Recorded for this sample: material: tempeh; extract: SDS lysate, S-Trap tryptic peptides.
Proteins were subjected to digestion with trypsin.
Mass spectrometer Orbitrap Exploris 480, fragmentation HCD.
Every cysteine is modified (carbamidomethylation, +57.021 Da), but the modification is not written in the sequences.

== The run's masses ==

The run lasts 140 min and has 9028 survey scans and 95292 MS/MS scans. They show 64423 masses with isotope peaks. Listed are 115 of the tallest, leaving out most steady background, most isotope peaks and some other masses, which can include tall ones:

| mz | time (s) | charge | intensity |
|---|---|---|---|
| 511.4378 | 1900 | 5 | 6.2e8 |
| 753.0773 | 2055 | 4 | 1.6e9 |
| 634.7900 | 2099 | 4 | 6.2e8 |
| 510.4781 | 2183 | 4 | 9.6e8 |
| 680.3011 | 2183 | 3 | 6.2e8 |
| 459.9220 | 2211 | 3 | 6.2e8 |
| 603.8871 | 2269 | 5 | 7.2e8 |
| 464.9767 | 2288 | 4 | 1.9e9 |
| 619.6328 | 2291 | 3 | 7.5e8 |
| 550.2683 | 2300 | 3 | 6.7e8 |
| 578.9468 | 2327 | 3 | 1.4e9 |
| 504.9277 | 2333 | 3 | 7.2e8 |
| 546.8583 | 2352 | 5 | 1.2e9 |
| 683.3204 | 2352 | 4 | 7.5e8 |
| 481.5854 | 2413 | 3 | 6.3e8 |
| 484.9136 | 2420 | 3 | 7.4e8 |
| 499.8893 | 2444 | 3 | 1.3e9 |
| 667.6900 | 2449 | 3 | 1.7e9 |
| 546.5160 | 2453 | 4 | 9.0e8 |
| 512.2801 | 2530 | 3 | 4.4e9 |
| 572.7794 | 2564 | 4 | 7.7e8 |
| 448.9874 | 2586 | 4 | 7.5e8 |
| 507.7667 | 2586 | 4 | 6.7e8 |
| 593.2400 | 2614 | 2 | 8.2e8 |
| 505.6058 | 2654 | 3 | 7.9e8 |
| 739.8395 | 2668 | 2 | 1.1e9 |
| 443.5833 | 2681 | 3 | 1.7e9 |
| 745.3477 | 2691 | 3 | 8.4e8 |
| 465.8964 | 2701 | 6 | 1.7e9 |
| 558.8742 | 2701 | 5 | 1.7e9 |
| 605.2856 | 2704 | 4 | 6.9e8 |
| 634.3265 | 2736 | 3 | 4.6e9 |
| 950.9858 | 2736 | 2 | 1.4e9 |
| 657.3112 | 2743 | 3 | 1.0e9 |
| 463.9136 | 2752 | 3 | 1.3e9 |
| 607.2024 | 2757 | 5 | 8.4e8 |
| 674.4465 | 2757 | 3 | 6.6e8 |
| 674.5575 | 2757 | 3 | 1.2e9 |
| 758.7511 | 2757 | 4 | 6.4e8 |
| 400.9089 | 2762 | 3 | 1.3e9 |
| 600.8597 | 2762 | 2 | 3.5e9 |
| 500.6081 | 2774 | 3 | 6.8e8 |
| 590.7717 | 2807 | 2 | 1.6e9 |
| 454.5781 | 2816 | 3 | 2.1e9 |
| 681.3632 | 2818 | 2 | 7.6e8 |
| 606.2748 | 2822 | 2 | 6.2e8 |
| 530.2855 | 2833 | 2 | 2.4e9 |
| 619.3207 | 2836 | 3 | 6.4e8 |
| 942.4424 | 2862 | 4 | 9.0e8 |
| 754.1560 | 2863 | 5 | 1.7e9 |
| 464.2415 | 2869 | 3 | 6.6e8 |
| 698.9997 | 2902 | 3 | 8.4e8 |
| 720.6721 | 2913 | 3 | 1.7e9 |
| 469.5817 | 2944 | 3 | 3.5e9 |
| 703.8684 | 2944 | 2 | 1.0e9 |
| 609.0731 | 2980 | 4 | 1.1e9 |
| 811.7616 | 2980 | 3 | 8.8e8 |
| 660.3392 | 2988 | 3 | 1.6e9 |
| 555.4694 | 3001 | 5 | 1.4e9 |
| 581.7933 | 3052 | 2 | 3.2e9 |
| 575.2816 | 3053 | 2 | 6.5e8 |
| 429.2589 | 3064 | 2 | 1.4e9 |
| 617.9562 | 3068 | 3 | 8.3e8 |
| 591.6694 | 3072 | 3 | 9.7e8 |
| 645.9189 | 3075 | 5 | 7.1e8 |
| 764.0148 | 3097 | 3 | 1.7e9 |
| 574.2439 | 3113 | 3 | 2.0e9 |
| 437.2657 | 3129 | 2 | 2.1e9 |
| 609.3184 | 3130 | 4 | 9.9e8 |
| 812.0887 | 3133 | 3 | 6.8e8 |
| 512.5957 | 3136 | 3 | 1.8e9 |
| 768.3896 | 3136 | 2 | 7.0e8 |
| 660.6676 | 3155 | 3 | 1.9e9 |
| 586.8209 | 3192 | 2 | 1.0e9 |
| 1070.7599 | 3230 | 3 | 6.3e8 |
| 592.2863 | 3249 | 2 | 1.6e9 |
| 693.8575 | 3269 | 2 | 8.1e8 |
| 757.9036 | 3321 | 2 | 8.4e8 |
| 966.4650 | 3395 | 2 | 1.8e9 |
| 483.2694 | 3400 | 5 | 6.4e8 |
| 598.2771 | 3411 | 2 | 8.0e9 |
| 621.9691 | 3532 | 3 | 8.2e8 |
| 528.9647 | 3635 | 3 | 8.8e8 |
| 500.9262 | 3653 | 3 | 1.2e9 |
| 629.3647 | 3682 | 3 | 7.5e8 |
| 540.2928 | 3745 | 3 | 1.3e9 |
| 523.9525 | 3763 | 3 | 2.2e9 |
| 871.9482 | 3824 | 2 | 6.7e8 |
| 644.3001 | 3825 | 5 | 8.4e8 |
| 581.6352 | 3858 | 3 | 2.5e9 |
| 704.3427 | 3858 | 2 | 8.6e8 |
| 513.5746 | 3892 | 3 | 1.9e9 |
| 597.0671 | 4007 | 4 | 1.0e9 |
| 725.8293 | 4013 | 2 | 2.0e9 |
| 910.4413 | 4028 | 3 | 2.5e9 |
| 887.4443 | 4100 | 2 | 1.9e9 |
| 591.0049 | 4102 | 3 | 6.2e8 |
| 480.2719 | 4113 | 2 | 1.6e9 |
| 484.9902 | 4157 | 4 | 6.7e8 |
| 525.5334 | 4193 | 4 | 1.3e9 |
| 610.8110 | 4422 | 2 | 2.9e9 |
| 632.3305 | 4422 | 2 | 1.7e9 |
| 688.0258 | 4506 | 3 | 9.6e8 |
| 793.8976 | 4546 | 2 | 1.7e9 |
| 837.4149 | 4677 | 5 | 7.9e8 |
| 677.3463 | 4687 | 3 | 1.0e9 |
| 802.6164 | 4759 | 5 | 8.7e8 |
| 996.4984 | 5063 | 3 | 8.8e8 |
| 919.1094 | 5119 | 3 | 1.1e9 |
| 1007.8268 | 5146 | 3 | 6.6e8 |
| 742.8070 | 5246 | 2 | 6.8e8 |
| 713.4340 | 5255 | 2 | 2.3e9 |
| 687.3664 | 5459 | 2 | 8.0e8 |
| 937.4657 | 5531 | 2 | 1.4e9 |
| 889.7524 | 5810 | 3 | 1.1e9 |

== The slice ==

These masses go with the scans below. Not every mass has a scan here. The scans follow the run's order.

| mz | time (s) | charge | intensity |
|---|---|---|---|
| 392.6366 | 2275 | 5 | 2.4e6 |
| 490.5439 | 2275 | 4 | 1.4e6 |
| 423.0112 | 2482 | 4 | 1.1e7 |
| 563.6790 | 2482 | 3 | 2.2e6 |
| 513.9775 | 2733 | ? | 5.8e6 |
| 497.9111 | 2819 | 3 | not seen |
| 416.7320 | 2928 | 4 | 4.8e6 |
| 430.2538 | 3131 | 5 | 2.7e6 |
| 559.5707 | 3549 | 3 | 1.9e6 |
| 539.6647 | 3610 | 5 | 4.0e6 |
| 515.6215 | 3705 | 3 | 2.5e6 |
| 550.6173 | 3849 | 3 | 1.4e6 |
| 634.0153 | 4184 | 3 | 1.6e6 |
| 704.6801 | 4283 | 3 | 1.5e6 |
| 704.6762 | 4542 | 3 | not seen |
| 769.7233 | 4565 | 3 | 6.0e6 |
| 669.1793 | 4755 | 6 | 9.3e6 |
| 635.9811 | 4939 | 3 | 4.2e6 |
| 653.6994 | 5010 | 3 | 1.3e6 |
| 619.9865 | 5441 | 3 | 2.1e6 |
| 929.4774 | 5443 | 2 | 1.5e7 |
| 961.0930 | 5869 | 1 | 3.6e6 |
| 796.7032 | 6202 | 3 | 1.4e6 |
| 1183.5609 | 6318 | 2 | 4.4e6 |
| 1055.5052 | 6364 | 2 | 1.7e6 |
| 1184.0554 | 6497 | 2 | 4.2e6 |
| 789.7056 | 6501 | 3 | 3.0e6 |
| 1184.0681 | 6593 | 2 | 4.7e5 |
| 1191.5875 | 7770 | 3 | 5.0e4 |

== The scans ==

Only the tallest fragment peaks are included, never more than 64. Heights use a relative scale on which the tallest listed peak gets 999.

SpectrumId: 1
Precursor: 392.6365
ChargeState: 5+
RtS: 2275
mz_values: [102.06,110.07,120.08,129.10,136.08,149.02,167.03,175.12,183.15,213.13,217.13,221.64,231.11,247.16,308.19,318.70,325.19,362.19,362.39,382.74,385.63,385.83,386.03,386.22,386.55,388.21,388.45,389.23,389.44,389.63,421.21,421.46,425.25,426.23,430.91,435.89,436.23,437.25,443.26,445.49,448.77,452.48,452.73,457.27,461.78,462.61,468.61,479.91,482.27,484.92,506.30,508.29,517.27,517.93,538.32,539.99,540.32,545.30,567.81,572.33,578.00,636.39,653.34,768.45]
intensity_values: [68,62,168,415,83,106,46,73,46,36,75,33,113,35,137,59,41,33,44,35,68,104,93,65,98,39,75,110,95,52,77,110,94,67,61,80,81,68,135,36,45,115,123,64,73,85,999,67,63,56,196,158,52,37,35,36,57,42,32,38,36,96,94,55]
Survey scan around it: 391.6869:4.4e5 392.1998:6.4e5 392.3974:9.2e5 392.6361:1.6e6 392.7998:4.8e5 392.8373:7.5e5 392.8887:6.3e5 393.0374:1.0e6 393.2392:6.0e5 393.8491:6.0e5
Peak identities:
- 175.12: y1
- 437.25: y3
- 508.29: y4
- 636.39: y5
- 318.70: y5²⁺
- 382.74: y6²⁺
- 461.78: y8²⁺
- 308.19: y8³⁺
- 567.81: y10²⁺
- 430.91: y11³⁺
- 468.61: y12³⁺
- 506.30: y13³⁺
- 539.99: y14³⁺
- 578.00: y15³⁺
- 443.26: b4
- 325.19: b3-NH3
- 425.25: b4-H2O
- 426.23: b4-NH3
- 213.13: b4-H2O²⁺
- 389.23: parent-NH3⁵⁺
- 482.27: internal IRPD
- 136.08: Imm-Y
- 389.44: parent-NH3⁵⁺+i
- 389.63: parent-NH3⁵⁺+2i
- 540.32: y14³⁺+i
First choice: KVNTLIRPDGTKKAYVR
ID confidence: 0.99

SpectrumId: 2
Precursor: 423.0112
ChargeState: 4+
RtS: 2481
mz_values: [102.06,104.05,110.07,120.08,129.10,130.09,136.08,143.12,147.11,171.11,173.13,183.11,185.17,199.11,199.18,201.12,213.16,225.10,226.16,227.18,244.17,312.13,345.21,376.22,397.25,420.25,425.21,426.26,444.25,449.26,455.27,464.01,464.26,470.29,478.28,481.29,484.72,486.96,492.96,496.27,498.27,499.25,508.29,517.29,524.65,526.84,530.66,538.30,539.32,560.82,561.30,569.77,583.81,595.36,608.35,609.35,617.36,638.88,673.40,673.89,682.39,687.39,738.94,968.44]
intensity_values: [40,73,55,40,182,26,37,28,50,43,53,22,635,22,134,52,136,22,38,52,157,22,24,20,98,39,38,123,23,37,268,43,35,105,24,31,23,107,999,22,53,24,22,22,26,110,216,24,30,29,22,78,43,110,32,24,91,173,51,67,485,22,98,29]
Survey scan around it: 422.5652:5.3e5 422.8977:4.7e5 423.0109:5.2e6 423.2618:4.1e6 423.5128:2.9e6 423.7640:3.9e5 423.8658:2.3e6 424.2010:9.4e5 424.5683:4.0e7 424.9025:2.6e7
Peak identities:
- 147.11: y1
- 244.17: y2
- 345.21: y3
- 470.29: y9²⁺
- 526.84: y10²⁺
- 595.36: y11²⁺
- 397.25: y11³⁺
- 638.88: y12²⁺
- 426.26: y12³⁺
- 682.39: y13²⁺
- 455.27: y13³⁺
- 738.94: y14²⁺
- 492.96: y14³⁺
- 530.66: y15³⁺
- 213.16: b2
- 129.10: y1-H2O
- 130.09: y1-NH3
- 226.16: y2-H2O
- 185.17: a2
- 143.12: internal LG-CO
- 171.11: internal LG
- 173.13: internal LS-CO
- 183.11: internal LS-H2O
- 199.11: internal TP
- 199.18: internal IL-CO
- 201.12: internal LS
- 225.10: internal SH
- 227.18: internal IL
- 312.13: internal SSH
- 425.21: internal LSSH
- 110.07: Imm-H
First choice: VILSSHLGRPKGVTPK
ID confidence: 0.99

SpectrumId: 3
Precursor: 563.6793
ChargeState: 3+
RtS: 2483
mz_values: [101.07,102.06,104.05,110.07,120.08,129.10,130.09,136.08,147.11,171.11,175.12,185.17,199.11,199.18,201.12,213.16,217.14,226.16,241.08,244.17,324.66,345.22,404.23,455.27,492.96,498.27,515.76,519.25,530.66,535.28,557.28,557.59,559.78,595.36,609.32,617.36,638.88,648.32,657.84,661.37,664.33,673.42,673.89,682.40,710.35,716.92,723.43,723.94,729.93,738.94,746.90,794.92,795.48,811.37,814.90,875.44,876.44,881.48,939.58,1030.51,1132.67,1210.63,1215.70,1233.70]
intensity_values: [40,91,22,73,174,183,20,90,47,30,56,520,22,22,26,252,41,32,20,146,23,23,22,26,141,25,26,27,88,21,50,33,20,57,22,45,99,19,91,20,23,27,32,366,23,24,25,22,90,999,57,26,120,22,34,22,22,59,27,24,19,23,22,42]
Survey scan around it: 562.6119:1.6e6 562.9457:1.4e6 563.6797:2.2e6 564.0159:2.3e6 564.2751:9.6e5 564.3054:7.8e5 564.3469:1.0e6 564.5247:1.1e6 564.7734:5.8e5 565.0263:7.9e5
Same neutral mass as scan 2, at another charge and at about the same time. Recurring here: that scan's y3, y11²⁺, y12²⁺, y13²⁺, y13³⁺, y14²⁺, y14³⁺ and y15³⁺.
Peak identities:
- 147.11: y1
- 244.17: y2
- 345.22: y3
- 939.58: y9
- 595.36: y11²⁺
- 638.88: y12²⁺
- 682.40: y13²⁺
- 455.27: y13³⁺
- 738.94: y14²⁺
- 492.96: y14³⁺
- 795.48: y15²⁺
- 530.66: y15³⁺
- 213.16: b2
- 723.43: b14²⁺
- 129.10: y1-H2O
- 130.09: y1-NH3
- 226.16: y2-H2O
- 729.93: y14-H2O²⁺
- 185.17: a2
- 171.11: internal LG
- 199.11: internal TP
- 201.12: internal LS
- 110.07: Imm-H
First choice: VILSSHLGRPKGVTPK
ID confidence: 0.99
Looks chimeric with: RAMGFFTGGNKDQTR (3+), giving y1 175.12, y3 404.23, y4 519.25, b6 710.35, y8 875.44

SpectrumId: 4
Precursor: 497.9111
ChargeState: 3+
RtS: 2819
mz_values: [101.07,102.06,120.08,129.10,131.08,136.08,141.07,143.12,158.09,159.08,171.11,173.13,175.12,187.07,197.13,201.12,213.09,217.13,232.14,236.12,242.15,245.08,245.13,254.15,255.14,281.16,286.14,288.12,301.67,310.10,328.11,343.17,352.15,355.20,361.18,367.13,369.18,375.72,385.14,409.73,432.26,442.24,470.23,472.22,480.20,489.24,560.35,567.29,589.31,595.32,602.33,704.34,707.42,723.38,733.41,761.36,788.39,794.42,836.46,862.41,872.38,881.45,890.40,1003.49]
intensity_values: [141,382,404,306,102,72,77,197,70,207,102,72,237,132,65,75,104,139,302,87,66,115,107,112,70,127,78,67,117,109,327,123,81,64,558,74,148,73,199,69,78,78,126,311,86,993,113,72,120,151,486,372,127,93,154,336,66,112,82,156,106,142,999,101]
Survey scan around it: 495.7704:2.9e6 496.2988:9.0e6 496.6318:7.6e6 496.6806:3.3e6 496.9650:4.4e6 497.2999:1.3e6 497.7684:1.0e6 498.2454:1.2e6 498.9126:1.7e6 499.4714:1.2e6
Peak identities:
- 175.12: y1
- 232.14: y2
- 361.18: y3
- 489.24: y4
- 245.13: y4²⁺
- 602.33: y5
- 301.67: y5²⁺
- 788.39: y7
- 187.07: b2
- 343.17: b3
- 442.24: b4
- 589.31: b5
- 704.34: b6
- 761.36: b7
- 890.40: b8
- 1003.49: b9
- 158.09: y1-NH3
- 472.22: y4-NH3
- 236.12: y4-H2O²⁺
- 159.08: a2
- 862.41: a8
- 242.15: internal LQ
- 101.07: Imm-Q
- 102.06: Imm-E
- 120.08: Imm-F
First choice: GERVFDGELQEGR
ID confidence: 0.99

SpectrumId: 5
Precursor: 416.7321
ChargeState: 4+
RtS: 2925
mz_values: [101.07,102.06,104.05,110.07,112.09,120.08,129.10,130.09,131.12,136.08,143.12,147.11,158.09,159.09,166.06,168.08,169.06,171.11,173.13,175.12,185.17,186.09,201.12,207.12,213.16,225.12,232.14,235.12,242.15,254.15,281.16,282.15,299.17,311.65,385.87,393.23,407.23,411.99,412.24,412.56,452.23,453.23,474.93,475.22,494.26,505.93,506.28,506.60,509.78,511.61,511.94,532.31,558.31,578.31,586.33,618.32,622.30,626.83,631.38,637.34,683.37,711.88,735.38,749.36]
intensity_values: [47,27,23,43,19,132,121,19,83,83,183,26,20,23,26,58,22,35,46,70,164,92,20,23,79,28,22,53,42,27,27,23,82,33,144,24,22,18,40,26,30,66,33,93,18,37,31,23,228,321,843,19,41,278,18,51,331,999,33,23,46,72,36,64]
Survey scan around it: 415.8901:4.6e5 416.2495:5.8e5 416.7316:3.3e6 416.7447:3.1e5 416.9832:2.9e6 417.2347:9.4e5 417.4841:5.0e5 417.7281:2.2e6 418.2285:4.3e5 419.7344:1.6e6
Peak identities:
- 175.12: y1
- 452.23: y3
- 749.36: y6
- 453.23: y7²⁺
- 509.78: y8²⁺
- 578.31: y9²⁺
- 385.87: y9³⁺
- 626.83: y10²⁺
- 683.37: y11²⁺
- 711.88: y12²⁺
- 474.93: y12³⁺
- 242.15: b2
- 299.17: b3
- 158.09: y1-NH3
- 618.32: y10-NH3²⁺
- 225.12: b2-NH3
- 281.16: b3-H2O
- 282.15: b3-NH3
- 143.12: internal GI-CO
- 171.11: internal GI
- 186.09: internal QG
- 207.12: internal PH-CO
- 235.12: internal PH
- 101.07: Imm-Q
- 102.06: Imm-E
- 110.07: Imm-H
- 112.09: Imm-R-NH3
- 136.08: Imm-Y
First choice: IQGIPHLRPAEYNR
ID confidence: 0.99

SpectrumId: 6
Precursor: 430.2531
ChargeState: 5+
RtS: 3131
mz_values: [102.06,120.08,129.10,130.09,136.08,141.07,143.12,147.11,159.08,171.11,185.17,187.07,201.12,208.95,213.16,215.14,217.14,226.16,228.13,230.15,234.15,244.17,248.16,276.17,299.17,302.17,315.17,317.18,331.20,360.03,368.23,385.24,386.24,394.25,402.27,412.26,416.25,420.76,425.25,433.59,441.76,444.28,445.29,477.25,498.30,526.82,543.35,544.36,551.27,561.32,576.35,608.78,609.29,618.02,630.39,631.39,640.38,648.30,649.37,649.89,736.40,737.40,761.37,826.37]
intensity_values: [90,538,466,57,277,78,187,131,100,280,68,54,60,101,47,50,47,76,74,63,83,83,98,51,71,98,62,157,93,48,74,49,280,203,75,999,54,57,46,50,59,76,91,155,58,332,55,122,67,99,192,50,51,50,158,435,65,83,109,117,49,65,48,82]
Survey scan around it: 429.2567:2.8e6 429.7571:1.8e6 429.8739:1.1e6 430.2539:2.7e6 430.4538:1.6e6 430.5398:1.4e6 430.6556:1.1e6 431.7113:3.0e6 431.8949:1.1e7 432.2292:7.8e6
Peak identities:
- 147.11: y1
- 248.16: y2
- 640.38: y6
- 441.76: y8²⁺
- 498.30: y9²⁺
- 526.82: y10²⁺
- 576.35: y11²⁺
- 649.89: y12²⁺
- 433.59: y12³⁺
- 394.25: b4
- 736.40: b8
- 425.25: b9²⁺
- 129.10: y1-H2O
- 130.09: y1-NH3
- 230.15: y2-H2O
- 215.14: y4-NH3²⁺
- 416.25: b9-H2O²⁺
- 120.08: Imm-F
First choice: APKPPSTGLFVGLNKGHVVTK
ID confidence: 0.99

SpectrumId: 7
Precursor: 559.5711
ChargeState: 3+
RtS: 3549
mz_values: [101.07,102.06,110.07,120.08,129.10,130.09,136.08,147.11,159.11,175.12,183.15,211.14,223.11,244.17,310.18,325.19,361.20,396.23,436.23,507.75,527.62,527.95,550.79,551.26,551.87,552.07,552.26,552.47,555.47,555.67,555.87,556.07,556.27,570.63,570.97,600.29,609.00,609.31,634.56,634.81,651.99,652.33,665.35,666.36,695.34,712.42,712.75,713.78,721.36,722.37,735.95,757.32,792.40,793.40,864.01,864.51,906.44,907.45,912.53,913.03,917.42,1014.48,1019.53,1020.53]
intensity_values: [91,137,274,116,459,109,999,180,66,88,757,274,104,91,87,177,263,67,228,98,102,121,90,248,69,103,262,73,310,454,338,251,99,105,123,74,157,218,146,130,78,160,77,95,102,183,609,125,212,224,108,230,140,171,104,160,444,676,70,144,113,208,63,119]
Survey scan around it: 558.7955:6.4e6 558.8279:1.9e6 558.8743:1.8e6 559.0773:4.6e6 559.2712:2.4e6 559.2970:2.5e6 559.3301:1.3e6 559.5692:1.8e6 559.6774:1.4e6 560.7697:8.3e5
Peak identities:
- 175.12: y1
- 361.20: y2
- 917.42: y7
- 1014.48: y8
- 507.75: y8²⁺
- 757.32: y12²⁺
- 223.11: a2
- 110.07: Imm-H
- 136.08: Imm-Y
First choice: YSCDHPPASWDWR
ID confidence: 0.55

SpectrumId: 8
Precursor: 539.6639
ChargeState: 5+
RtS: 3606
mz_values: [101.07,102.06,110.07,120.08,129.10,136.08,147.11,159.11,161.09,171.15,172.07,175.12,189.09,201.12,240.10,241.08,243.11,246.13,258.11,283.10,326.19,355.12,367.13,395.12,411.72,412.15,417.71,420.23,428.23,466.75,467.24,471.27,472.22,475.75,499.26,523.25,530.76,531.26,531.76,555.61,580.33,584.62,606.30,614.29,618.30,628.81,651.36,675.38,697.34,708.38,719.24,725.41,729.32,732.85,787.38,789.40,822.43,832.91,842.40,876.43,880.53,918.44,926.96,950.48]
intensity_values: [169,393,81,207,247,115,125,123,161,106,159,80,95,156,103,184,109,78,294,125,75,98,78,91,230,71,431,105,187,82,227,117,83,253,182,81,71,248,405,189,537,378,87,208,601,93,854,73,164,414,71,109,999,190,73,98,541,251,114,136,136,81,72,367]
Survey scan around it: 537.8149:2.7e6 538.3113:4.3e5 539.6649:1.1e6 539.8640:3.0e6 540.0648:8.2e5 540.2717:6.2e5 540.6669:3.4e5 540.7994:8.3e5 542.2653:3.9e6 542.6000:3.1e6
Peak identities:
- 147.11: y1
- 417.71: y6²⁺
- 628.81: y10²⁺
- 697.34: y11²⁺
- 732.85: y12²⁺
- 789.40: y13²⁺
- 832.91: y14²⁺
- 555.61: y14³⁺
- 876.43: y15²⁺
- 584.62: y15³⁺
- 926.96: y16²⁺
- 618.30: y16³⁺
- 428.23: b4
- 499.26: b5
- 614.29: b6
- 729.32: b7
- 842.40: b8
- 129.10: y1-H2O
- 918.44: y16-NH3²⁺
- 120.08: b2-NH3²⁺
- 471.27: a5
- 102.06: Imm-E
- 110.07: Imm-H
First choice: RVGDADDITSSLAHAHVDWRETDK
ID confidence: 0.99

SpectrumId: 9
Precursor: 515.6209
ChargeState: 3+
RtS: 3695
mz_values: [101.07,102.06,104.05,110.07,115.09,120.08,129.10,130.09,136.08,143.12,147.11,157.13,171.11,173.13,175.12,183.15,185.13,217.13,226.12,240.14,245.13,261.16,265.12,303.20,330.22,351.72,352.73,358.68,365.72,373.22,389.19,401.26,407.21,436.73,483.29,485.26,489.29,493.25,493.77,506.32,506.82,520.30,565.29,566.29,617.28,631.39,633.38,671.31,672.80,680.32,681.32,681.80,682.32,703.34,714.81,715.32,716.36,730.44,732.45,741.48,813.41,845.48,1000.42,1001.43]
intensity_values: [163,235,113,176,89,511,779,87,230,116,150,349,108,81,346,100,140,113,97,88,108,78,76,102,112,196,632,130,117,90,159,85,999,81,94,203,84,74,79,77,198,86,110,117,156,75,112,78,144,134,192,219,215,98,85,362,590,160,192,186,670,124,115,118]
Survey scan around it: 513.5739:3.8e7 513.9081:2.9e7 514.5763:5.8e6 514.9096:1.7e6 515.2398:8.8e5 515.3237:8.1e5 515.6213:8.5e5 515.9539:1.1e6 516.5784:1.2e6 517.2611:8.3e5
Peak identities:
- 147.11: y1
- 716.36: y6
- 358.68: y6²⁺
- 813.41: y7
- 407.21: y7²⁺
- 245.13: b2
- 373.22: b3
- 520.30: b4
- 633.38: b5
- 732.45: b6
- 129.10: y1-H2O
- 130.09: y1-NH3
- 217.13: a2
- 101.07: Imm-Q
- 102.06: Imm-E
- 120.08: Imm-F
First choice: PFKFLVPPQESQK
ID confidence: 0.99

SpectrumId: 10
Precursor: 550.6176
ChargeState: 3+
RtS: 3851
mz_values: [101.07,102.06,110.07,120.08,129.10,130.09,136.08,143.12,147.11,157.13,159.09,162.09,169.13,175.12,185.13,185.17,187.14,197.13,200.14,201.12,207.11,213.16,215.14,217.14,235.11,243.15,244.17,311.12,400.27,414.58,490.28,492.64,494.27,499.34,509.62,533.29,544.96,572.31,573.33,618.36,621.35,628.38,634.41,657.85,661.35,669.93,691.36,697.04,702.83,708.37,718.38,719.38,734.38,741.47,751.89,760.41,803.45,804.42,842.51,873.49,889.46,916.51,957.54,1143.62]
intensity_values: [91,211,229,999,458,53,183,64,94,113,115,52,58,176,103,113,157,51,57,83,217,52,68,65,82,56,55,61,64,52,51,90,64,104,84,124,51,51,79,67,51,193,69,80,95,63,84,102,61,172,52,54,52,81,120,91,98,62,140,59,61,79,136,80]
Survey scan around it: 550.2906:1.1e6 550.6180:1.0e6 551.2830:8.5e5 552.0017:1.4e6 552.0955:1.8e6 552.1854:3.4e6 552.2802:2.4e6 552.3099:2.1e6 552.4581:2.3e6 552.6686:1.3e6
Peak identities:
- 147.11: y1
- 244.17: y2
- 400.27: y3
- 499.34: y4
- 628.38: y5
- 741.47: y6
- 842.51: y7
- 957.54: y8
- 1143.62: y9
- 572.31: y9²⁺
- 657.85: y11²⁺
- 708.37: y12²⁺
- 751.89: y13²⁺
- 235.11: b2
- 129.10: y1-H2O
- 130.09: y1-NH3
- 207.11: a2
- 102.06: Imm-E
- 120.08: Imm-F
- 159.09: Imm-W
First choice: FSTGNWDTLEVRPK
ID confidence: 0.99

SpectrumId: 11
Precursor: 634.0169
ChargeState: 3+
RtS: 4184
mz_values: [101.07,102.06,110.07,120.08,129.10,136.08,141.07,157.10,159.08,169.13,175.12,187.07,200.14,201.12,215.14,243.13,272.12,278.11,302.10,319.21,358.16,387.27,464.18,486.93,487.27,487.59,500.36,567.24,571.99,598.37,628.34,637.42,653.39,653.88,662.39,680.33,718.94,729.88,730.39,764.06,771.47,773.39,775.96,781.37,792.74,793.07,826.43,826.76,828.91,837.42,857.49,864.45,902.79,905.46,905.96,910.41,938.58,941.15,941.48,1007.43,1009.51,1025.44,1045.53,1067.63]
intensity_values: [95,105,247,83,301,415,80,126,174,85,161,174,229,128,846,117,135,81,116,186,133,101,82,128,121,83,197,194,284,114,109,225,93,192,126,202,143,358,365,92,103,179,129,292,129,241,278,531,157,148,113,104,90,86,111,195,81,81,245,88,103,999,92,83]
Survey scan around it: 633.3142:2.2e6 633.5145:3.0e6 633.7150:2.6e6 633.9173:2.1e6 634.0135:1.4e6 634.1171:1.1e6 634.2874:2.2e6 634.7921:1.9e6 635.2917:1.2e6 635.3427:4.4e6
Peak identities:
- 175.12: y1
- 387.27: y3
- 500.36: y4
- 637.42: y5
- 319.21: y5²⁺
- 938.58: y8
- 1067.63: y9
- 598.37: y10²⁺
- 662.39: y11²⁺
- 718.94: y12²⁺
- 775.96: y13²⁺
- 857.49: y14²⁺
- 571.99: y14³⁺
- 187.07: b2
- 464.18: b4
- 653.39: y11-H2O²⁺
- 653.88: y11-NH3²⁺
- 159.08: a2
- 628.34: parent-NH3³⁺
- 101.07: Imm-Q
- 102.06: Imm-E
- 110.07: Imm-H
- 136.08: Imm-Y
First choice: ADYNIQKESTLHLVLR
ID confidence: 0.75
Other candidates: ADYNIQKESTLHLVIR [0.20]

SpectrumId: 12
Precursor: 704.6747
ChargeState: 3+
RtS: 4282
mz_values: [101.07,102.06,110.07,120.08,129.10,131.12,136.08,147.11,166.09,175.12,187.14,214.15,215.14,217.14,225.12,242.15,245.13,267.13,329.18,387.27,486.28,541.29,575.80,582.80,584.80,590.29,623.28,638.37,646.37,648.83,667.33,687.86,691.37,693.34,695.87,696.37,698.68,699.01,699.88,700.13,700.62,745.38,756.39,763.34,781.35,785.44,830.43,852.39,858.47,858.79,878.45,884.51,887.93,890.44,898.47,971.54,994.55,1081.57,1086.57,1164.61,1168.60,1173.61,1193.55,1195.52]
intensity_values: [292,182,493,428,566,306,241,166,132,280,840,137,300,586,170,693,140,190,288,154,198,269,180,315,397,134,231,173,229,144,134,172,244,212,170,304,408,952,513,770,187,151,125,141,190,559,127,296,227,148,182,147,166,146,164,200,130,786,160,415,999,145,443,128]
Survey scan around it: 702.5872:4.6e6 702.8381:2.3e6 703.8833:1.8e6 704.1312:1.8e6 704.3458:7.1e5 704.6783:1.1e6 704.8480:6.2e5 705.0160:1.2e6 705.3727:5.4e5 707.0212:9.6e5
Peak identities:
- 175.12: y1
- 387.27: y3
- 638.37: y5
- 785.44: y6
- 884.51: y7
- 971.54: y8
- 486.28: y8²⁺
- 1086.57: y9
- 1173.61: y10
- 745.38: y14²⁺
- 830.43: y16²⁺
- 887.93: y17²⁺
- 623.28: b6
- 781.35: b8
- 852.39: b9
- 693.34: y13-NH3²⁺
- 763.34: b8-H2O
- 698.68: parent-H2O³⁺
- 329.18: internal GISA
- 110.07: Imm-H
- 120.08: Imm-F
- 699.01: parent-H2O³⁺+i
First choice: (+42.01)-ASHDGISAASSDSVFNHLVR
ID confidence: 0.99

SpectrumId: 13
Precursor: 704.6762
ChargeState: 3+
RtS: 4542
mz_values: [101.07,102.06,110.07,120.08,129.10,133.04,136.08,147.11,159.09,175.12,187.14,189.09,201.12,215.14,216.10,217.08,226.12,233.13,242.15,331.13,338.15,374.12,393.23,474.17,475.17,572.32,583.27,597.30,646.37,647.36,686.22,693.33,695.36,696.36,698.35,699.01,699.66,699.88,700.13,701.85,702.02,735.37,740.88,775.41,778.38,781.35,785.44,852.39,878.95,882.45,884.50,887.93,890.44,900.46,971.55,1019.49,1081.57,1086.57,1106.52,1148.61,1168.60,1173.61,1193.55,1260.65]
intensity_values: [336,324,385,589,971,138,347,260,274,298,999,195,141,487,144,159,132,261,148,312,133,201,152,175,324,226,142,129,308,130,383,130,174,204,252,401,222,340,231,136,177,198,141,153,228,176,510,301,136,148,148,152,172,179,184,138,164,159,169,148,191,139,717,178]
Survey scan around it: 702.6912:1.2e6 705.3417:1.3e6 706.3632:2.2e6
Same precursor as scan 12, but 4 min later. Shared peaks include that scan's b9, y1, y6, y7, y8, y9, y10 and y17²⁺.
Peak identities:
- 175.12: y1
- 785.44: y6
- 393.23: y6²⁺
- 884.50: y7
- 971.55: y8
- 1086.57: y9
- 1173.61: y10
- 1260.65: y11
- 701.85: y13²⁺
- 887.93: y17²⁺
- 338.15: b3
- 781.35: b8
- 852.39: b9
- 693.33: y13-NH3²⁺
- 878.95: y17-H2O²⁺
- 699.01: parent-NH3³⁺
- 110.07: Imm-H
- 120.08: Imm-F
First choice: (+42.01)-ASHDGISAASSDSVFNHLVR
ID confidence: 0.99

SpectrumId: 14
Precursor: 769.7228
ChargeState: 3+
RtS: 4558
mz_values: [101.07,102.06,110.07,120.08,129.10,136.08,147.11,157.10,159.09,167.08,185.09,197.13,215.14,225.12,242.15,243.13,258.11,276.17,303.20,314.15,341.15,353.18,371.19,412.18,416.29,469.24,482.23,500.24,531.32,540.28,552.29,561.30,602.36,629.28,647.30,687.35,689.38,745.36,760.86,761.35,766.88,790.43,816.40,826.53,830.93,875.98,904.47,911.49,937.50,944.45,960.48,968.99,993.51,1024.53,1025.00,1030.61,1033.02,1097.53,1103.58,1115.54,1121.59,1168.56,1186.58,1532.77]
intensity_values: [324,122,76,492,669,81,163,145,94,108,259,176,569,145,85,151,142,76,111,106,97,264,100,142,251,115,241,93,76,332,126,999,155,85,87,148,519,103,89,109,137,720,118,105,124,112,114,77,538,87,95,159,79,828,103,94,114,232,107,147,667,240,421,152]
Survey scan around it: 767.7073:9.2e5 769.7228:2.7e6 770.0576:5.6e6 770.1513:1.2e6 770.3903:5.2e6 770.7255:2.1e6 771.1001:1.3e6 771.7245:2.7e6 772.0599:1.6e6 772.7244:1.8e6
Peak identities:
- 147.11: y1
- 303.20: y3
- 416.29: y4
- 531.32: y5
- 602.36: y6
- 689.38: y7
- 790.43: y8
- 937.50: y9
- 1024.53: y10
- 1121.59: y11
- 561.30: y11²⁺
- 1532.77: y16
- 766.88: y16²⁺
- 830.93: y17²⁺
- 904.47: y18²⁺
- 968.99: y19²⁺
- 1033.02: y20²⁺
- 243.13: b2
- 371.19: b3
- 500.24: b4
- 647.30: b5
- 1115.54: b10
- 1186.58: b11
- 129.10: y1-H2O
- 1103.58: y11-H2O
- 552.29: y11-H2O²⁺
- 960.48: y19-NH3²⁺
- 225.12: b2-H2O
- 353.18: b3-H2O
- 482.23: b4-H2O
- 1097.53: b10-H2O
- 1168.56: b11-H2O
- 102.06: a1
- 215.14: a2
- 157.10: internal GV
- 167.08: internal PS-H2O
- 185.09: internal PS
- 242.15: internal LQ
- 258.11: internal QE
- 276.17: internal FK
- 341.15: internal PAGD
- 412.18: internal PAGDA
- 101.07: Imm-Q
- 120.08: Imm-F
First choice: ELQEFKPAGDAPSFTSADLGVK
ID confidence: 0.99

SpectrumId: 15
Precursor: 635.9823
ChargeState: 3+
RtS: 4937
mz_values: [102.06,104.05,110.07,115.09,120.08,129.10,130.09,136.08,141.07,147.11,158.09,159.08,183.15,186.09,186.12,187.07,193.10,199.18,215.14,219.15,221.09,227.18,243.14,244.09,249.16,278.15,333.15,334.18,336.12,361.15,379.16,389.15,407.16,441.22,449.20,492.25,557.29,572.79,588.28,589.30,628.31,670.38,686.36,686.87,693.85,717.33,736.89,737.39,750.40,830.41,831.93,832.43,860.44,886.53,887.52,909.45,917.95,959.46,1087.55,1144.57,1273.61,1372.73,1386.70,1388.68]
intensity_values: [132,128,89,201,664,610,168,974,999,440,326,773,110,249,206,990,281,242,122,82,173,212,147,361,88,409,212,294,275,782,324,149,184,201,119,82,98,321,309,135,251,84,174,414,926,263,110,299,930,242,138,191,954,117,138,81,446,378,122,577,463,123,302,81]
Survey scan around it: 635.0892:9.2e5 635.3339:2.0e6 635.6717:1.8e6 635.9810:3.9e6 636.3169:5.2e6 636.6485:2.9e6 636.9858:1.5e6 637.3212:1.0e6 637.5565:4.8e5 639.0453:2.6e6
Peak identities:
- 147.11: y1
- 278.15: y2
- 441.22: y3
- 588.28: y4
- 717.33: y5
- 830.41: y6
- 959.46: y7
- 1087.55: y8
- 1144.57: y9
- 572.79: y9²⁺
- 1273.61: y10
- 1386.70: y11
- 693.85: y11²⁺
- 750.40: y12²⁺
- 831.93: y13²⁺
- 860.44: y14²⁺
- 917.95: y15²⁺
- 187.07: b2
- 244.09: b3
- 407.16: b4
- 129.10: y1-H2O
- 130.09: y1-NH3
- 628.31: y10-H2O²⁺
- 389.15: b4-H2O
- 159.08: a2
- 379.16: a4
- 186.12: internal GK
- 193.10: internal GY-CO
- 199.18: internal IL-CO
- 215.14: internal LE-CO
- 221.09: internal GY
- 227.18: internal IL
- 243.14: internal LE
- 334.18: internal GYI
- 336.12: internal DGY
- 449.20: internal DGYI
- 102.06: Imm-E
- 104.05: Imm-M
- 120.08: Imm-F
- 136.08: Imm-Y
- 832.43: y13²⁺+i
First choice: ADGYILEGKELEFYMK
ID confidence: 0.99

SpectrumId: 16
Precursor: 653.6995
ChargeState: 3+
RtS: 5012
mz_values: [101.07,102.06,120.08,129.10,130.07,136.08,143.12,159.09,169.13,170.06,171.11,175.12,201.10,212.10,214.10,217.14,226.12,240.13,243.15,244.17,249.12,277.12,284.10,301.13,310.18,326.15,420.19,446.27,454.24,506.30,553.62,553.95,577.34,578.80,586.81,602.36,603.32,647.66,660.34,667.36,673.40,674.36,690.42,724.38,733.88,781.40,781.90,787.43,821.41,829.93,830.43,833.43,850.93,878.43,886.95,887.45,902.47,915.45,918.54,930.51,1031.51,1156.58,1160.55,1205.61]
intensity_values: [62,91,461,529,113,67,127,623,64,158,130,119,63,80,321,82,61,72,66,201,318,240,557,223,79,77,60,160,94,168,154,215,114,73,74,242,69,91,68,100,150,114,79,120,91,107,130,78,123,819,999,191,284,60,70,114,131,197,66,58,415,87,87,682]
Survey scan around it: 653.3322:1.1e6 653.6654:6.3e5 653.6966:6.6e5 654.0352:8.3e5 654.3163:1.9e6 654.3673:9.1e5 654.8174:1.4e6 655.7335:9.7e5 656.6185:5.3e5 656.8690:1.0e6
Peak identities:
- 310.18: y2
- 506.30: y4
- 577.34: y5
- 690.42: y6
- 918.54: y8
- 930.51: y17²⁺
- 171.11: b2
- 1156.58: b11
- 578.80: b11²⁺
- 673.40: y6-NH3
- 143.12: a2
- 101.07: Imm-Q
- 102.06: Imm-E
- 136.08: Imm-Y
First choice: VAEDKLGSQLDILAPVKY
ID confidence: 0.90
Looks chimeric with: FEEDLDAMLPK (2+), giving y2 244.17, b2 277.12, y6 674.36, y8 902.47, y9 1031.51, y10 1160.55

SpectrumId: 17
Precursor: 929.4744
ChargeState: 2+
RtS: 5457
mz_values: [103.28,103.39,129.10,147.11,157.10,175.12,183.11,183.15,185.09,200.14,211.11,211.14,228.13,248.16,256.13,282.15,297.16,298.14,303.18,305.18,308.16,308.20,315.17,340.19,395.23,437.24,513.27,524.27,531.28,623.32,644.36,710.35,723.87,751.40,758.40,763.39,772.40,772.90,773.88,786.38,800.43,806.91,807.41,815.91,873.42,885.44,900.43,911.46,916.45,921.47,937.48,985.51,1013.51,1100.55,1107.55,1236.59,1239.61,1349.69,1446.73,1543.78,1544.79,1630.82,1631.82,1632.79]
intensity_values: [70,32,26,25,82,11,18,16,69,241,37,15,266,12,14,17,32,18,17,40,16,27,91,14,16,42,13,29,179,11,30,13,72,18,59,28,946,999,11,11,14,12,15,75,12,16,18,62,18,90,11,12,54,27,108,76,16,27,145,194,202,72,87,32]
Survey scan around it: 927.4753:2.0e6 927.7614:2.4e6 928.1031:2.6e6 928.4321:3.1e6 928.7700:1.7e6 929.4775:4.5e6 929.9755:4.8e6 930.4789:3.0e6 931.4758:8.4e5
Peak identities:
- 147.11: y1
- 248.16: y2
- 305.18: y3
- 531.28: y5
- 644.36: y6
- 758.40: y7
- 921.47: y8
- 1107.55: y9
- 1236.59: y10
- 1349.69: y11
- 1446.73: y12
- 723.87: y12²⁺
- 1543.78: y13
- 772.40: y13²⁺
- 1630.82: y14
- 815.91: y14²⁺
- 228.13: b2
- 315.17: b3
- 751.40: b7
- 937.48: b8
- 1100.55: b9
- 129.10: y1-H2O
- 513.27: y5-H2O
- 763.39: y13-H2O²⁺
- 806.91: y14-H2O²⁺
- 211.11: b2-NH3
- 297.16: b3-H2O
- 298.14: b3-NH3
- 200.14: a2
- 157.10: internal SP-CO
- 183.15: internal PL-CO
- 185.09: internal SP
- 211.14: internal PL
- 282.15: internal SPP
- 308.20: internal PPL
- 340.19: internal PLE
- 395.23: internal ISPP
- 437.24: internal PPLE
- 623.32: internal PPLEW
- 772.90: y13²⁺+i
- 807.41: y14-H2O²⁺+i
- 1544.79: y13+i
- 1631.82: y14+i
First choice: NISPPLEWYNLPEGTK
ID confidence: 0.99

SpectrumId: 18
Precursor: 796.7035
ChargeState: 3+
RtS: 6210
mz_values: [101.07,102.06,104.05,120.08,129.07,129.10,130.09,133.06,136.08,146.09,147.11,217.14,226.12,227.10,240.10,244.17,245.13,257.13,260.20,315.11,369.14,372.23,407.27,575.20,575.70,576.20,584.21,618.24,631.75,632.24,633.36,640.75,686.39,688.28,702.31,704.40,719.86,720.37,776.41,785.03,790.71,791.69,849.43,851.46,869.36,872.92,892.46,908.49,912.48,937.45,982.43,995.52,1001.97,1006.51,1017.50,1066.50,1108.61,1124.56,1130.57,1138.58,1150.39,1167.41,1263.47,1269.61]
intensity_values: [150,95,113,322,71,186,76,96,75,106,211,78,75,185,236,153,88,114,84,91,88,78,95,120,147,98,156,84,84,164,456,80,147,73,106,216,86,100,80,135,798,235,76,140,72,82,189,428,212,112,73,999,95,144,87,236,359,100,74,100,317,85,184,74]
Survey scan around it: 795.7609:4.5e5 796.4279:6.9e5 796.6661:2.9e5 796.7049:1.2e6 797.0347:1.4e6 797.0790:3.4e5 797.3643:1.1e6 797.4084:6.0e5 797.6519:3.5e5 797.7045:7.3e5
Peak identities:
- 147.11: y1
- 260.20: y2
- 407.27: y3
- 633.36: y5
- 704.40: y6
- 851.46: y7
- 908.49: y8
- 995.52: y9
- 1108.61: y10
- 872.92: y16²⁺
- 937.45: y17²⁺
- 1001.97: y18²⁺
- 1066.50: y19²⁺
- 257.13: b2
- 1167.41: b10
- 129.10: y1-H2O
- 130.09: y1-NH3
- 686.39: y6-H2O
- 240.10: b2-NH3
- 369.14: b3-NH3
- 1150.39: b10-NH3
- 1263.47: b11-NH3
- 101.07: a1
- 790.71: parent-H2O³⁺
- 227.10: internal PE
- 102.06: Imm-E
- 120.08: Imm-F
First choice: QQEEENEGSNILSGFAPEFLK, carrying a sodium ion in place of a proton (+21.982 Da) at an undetermined site
ID confidence: 0.90

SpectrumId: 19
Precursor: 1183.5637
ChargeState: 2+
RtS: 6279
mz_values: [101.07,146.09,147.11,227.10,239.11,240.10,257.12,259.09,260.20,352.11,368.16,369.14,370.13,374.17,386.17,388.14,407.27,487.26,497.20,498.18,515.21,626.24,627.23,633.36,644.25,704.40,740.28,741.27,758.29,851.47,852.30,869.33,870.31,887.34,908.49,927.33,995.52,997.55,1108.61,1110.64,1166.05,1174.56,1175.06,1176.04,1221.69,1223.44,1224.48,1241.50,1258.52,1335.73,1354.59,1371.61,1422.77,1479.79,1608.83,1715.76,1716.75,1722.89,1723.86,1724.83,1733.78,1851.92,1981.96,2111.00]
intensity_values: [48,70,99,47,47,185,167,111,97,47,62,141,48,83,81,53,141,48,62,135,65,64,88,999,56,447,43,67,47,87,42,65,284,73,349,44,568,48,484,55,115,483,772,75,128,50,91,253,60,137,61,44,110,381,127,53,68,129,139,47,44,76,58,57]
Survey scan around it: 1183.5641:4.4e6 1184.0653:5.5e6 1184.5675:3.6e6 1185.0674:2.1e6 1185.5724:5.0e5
Relative to scan 18, the neutral mass is about 21.98 Da lighter. Shared peaks include scan 18's y2, y3, y5, y6, y7, y8, y9 and y10.
Peak identities:
- 147.11: y1
- 260.20: y2
- 407.27: y3
- 633.36: y5
- 704.40: y6
- 851.47: y7
- 908.49: y8
- 995.52: y9
- 1108.61: y10
- 1221.69: y11
- 1335.73: y12
- 1422.77: y13
- 1479.79: y14
- 1608.83: y15
- 1722.89: y16
- 1851.92: y17
- 257.12: b2
- 386.17: b3
- 515.21: b4
- 644.25: b5
- 758.29: b6
- 887.34: b7
- 1258.52: b11
- 1371.61: b12
- 1733.78: b16
- 239.11: b2-H2O
- 240.10: b2-NH3
- 368.16: b3-H2O
- 369.14: b3-NH3
- 497.20: b4-H2O
- 498.18: b4-NH3
- 626.24: b5-H2O
- 627.23: b5-NH3
- 740.28: b6-H2O
- 741.27: b6-NH3
- 869.33: b7-H2O
- 870.31: b7-NH3
- 927.33: b8-NH3
- 1241.50: b11-NH3
- 1354.59: b12-NH3
- 1715.76: b16-H2O
- 1716.75: b16-NH3
- 101.07: a1
- 1174.56: parent-H2O²⁺
- 1175.06: parent-NH3²⁺
- 227.10: internal PE
- 259.09: internal EE
- 374.17: internal PEF
- 388.14: internal EEE
- 487.26: internal PEFL
First choice: QQEEENEGSNILSGFAPEFLK
ID confidence: 0.99

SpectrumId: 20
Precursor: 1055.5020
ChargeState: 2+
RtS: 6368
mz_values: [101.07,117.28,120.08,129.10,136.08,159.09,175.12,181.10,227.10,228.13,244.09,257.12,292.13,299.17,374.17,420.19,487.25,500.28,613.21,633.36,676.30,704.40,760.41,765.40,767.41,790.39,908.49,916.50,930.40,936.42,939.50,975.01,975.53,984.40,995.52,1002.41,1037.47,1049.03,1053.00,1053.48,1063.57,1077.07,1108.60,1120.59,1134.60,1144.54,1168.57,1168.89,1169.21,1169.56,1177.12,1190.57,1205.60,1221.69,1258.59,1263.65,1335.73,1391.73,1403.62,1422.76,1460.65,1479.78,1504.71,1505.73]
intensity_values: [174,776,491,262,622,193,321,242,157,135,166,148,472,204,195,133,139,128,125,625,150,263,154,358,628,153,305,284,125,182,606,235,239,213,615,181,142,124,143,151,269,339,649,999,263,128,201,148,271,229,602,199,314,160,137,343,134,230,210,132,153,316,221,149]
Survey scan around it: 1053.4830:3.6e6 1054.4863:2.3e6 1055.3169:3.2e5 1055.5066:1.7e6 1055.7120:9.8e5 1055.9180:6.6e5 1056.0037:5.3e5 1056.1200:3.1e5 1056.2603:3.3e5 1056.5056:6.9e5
Compared with scan 19, the neutral mass is about 256.12 Da lighter. The peaks in common include that scan's y6, y8, y9, y10, y11, y12, y13 and y14. Shifted by that mass: scan 19's b11 to 1002.41 (b9 here).
Peak identities:
- 633.36: y5
- 704.40: y6
- 908.49: y8
- 995.52: y9
- 1108.60: y10
- 1221.69: y11
- 1335.73: y12
- 1422.76: y13
- 1479.78: y14
- 1002.41: b9
- 129.10: y1-H2O
- 613.21: b5-H2O
- 984.40: b9-H2O
- 292.13: internal SGF
- 374.17: internal PEF
- 487.25: internal PEFL
- 120.08: Imm-F
First choice: EEENEGSNILSGFAPEFLK
ID confidence: 0.99

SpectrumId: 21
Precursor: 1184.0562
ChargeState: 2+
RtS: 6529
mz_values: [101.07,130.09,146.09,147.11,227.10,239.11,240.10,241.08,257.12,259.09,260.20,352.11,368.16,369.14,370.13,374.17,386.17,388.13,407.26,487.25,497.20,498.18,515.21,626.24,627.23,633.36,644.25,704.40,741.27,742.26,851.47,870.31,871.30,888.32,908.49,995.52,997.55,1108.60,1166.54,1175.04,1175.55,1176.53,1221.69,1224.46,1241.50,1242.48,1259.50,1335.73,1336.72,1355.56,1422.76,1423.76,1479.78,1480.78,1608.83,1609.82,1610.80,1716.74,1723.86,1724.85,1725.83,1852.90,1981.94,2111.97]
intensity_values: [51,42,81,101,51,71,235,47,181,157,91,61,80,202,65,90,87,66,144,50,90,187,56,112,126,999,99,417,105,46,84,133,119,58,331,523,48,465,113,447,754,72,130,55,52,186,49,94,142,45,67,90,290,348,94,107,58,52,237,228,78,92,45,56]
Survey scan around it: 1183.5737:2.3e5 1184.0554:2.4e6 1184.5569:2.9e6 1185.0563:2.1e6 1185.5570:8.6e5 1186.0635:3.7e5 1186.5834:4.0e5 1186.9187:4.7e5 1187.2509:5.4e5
Against scan 19, this peptide measures about 0.99 Da heavier. Shared peaks include scan 19's y8, y9, y10, y11, y12, y13, y14 and y15. Moved by the same mass: that scan's b7 to 888.32, b11 to 1259.50, y16 to 1723.86, y17 to 1852.90.
Peak identities:
- 147.11: y1
- 260.20: y2
- 407.26: y3
- 633.36: y5
- 704.40: y6
- 851.47: y7
- 908.49: y8
- 995.52: y9
- 1108.60: y10
- 1221.69: y11
- 1335.73: y12
- 1422.76: y13
- 1479.78: y14
- 1608.83: y15
- 1723.86: y16
- 1852.90: y17
- 1981.94: y18
- 257.12: b2
- 386.17: b3
- 515.21: b4
- 644.25: b5
- 888.32: b7
- 1259.50: b11
- 130.09: y1-NH3
- 239.11: b2-H2O
- 240.10: b2-NH3
- 368.16: b3-H2O
- 369.14: b3-NH3
- 497.20: b4-H2O
- 498.18: b4-NH3
- 626.24: b5-H2O
- 627.23: b5-NH3
- 741.27: b6-H2O
- 742.26: b6-NH3
- 870.31: b7-H2O
- 871.30: b7-NH3
- 1241.50: b11-H2O
- 1242.48: b11-NH3
- 1355.56: b12-NH3
- 1716.74: b16-H2O
- 101.07: a1
- 1175.04: parent-H2O²⁺
- 1175.55: parent-NH3²⁺
- 227.10: internal PE
- 259.09: internal EE
- 370.13: internal EEE-H2O
- 374.17: internal PEF
- 388.13: internal EEE
- 487.25: internal PEFL
- 1336.72: y12+i
- 1423.76: y13+i
- 1480.78: y14+i
- 1609.82: y15+i
First choice: QQEEEN(+0.98)EGSNILSGFAPEFLK
ID confidence: 0.99

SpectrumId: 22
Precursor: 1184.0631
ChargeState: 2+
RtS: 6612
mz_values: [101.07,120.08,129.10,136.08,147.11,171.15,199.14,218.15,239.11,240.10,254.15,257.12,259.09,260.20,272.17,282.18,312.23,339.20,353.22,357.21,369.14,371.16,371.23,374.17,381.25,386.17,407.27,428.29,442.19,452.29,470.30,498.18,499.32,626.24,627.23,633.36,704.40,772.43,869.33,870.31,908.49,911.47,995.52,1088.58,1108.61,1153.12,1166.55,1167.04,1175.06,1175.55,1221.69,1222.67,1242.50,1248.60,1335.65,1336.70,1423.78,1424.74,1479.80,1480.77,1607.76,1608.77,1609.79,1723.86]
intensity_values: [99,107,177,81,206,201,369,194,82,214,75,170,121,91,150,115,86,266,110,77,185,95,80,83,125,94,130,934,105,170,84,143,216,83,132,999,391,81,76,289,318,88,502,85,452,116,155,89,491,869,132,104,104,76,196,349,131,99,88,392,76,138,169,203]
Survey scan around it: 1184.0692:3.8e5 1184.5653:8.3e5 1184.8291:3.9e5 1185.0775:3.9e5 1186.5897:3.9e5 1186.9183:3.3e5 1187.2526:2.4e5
The same precursor as scan 21. A modification may sit on another residue here, which would move the fragments between the two sites. The peaks in common include that scan's y3, y5, y6, y8, y9, y10, y11 and y16.
Peak identities:
- 147.11: y1
- 260.20: y2
- 407.27: y3
- 633.36: y5
- 704.40: y6
- 908.49: y8
- 995.52: y9
- 1108.61: y10
- 1221.69: y11
- 1480.77: y14
- 1723.86: y16
- 257.12: b2
- 386.17: b3
- 129.10: y1-H2O
- 239.11: b2-H2O
- 240.10: b2-NH3
- 369.14: b3-NH3
- 498.18: b4-NH3
- 626.24: b5-H2O
- 627.23: b5-NH3
- 869.33: b7-H2O
- 870.31: b7-NH3
- 101.07: a1
- 1175.06: parent-H2O²⁺
- 1175.55: parent-NH3²⁺
- 259.09: internal EE
- 371.23: internal ILSG
- 374.17: internal PEF
- 120.08: Imm-F
First choice: QQEEENEGSN(+0.98)ILSGFAPEFLK
ID confidence: 0.98

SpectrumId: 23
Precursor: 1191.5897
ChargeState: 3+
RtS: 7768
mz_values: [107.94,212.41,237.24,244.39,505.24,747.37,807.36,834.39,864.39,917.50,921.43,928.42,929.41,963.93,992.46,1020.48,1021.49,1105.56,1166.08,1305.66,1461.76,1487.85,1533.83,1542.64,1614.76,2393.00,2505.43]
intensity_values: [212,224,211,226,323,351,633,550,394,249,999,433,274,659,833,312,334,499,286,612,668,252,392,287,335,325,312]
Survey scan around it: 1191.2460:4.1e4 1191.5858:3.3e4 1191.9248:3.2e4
Peak identities:
- 505.24: y4
- 747.37: y6
- 834.39: y7
- 921.43: y8
- 992.46: y9
- 1105.56: y10
- 1305.66: y12
- 1461.76: y14
First choice: YSSNNPESSTYAAGLALEALAGVISLASSEIDQSR isolated at M+1
ID confidence: 0.90

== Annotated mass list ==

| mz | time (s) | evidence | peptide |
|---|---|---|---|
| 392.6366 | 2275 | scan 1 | KVNTLIRPDGTKKAYVR |
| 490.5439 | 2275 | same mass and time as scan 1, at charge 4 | KVNTLIRPDGTKKAYVR |
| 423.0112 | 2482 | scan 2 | VILSSHLGRPKGVTPK |
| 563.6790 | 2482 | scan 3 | VILSSHLGRPKGVTPK |
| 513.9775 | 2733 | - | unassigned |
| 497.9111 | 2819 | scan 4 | GERVFDGELQEGR |
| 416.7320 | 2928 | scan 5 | IQGIPHLRPAEYNR |
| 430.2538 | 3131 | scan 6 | APKPPSTGLFVGLNKGHVVTK |
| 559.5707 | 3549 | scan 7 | YSCDHPPASWDWR (uncertain) |
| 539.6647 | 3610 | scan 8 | RVGDADDITSSLAHAHVDWRETDK |
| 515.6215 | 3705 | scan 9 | PFKFLVPPQESQK |
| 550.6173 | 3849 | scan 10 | FSTGNWDTLEVRPK |
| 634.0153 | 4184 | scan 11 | ADYNIQKESTLHLVLR (I or L uncertain) |
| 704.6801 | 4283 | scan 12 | (+42.01)-ASHDGISAASSDSVFNHLVR |
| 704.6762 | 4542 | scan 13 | (+42.01)-ASHDGISAASSDSVFNHLVR |
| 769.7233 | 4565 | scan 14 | ELQEFKPAGDAPSFTSADLGVK |
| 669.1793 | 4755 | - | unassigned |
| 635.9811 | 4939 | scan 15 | ADGYILEGKELEFYMK |
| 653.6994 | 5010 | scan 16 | VAEDKLGSQLDILAPVKY |
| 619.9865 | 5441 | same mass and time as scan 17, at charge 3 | NISPPLEWYNLPEGTK |
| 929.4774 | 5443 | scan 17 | NISPPLEWYNLPEGTK |
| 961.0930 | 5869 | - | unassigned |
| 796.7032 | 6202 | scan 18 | QQEEENEGSNILSGFAPEFLK with a sodium ion in place of a proton (+21.982 Da) (unlocalised) |
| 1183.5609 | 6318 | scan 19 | QQEEENEGSNILSGFAPEFLK |
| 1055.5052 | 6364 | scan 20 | EEENEGSNILSGFAPEFLK |
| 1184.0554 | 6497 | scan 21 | QQEEEN(+0.98)EGSNILSGFAPEFLK |
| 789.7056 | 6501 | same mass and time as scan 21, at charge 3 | QQEEEN(+0.98)EGSNILSGFAPEFLK |
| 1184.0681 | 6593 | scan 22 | QQEEENEGSN(+0.98)ILSGFAPEFLK |
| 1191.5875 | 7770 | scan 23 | YSSNNPESSTYAAGLALEALAGVISLASSEIDQSR isolated at M+1 |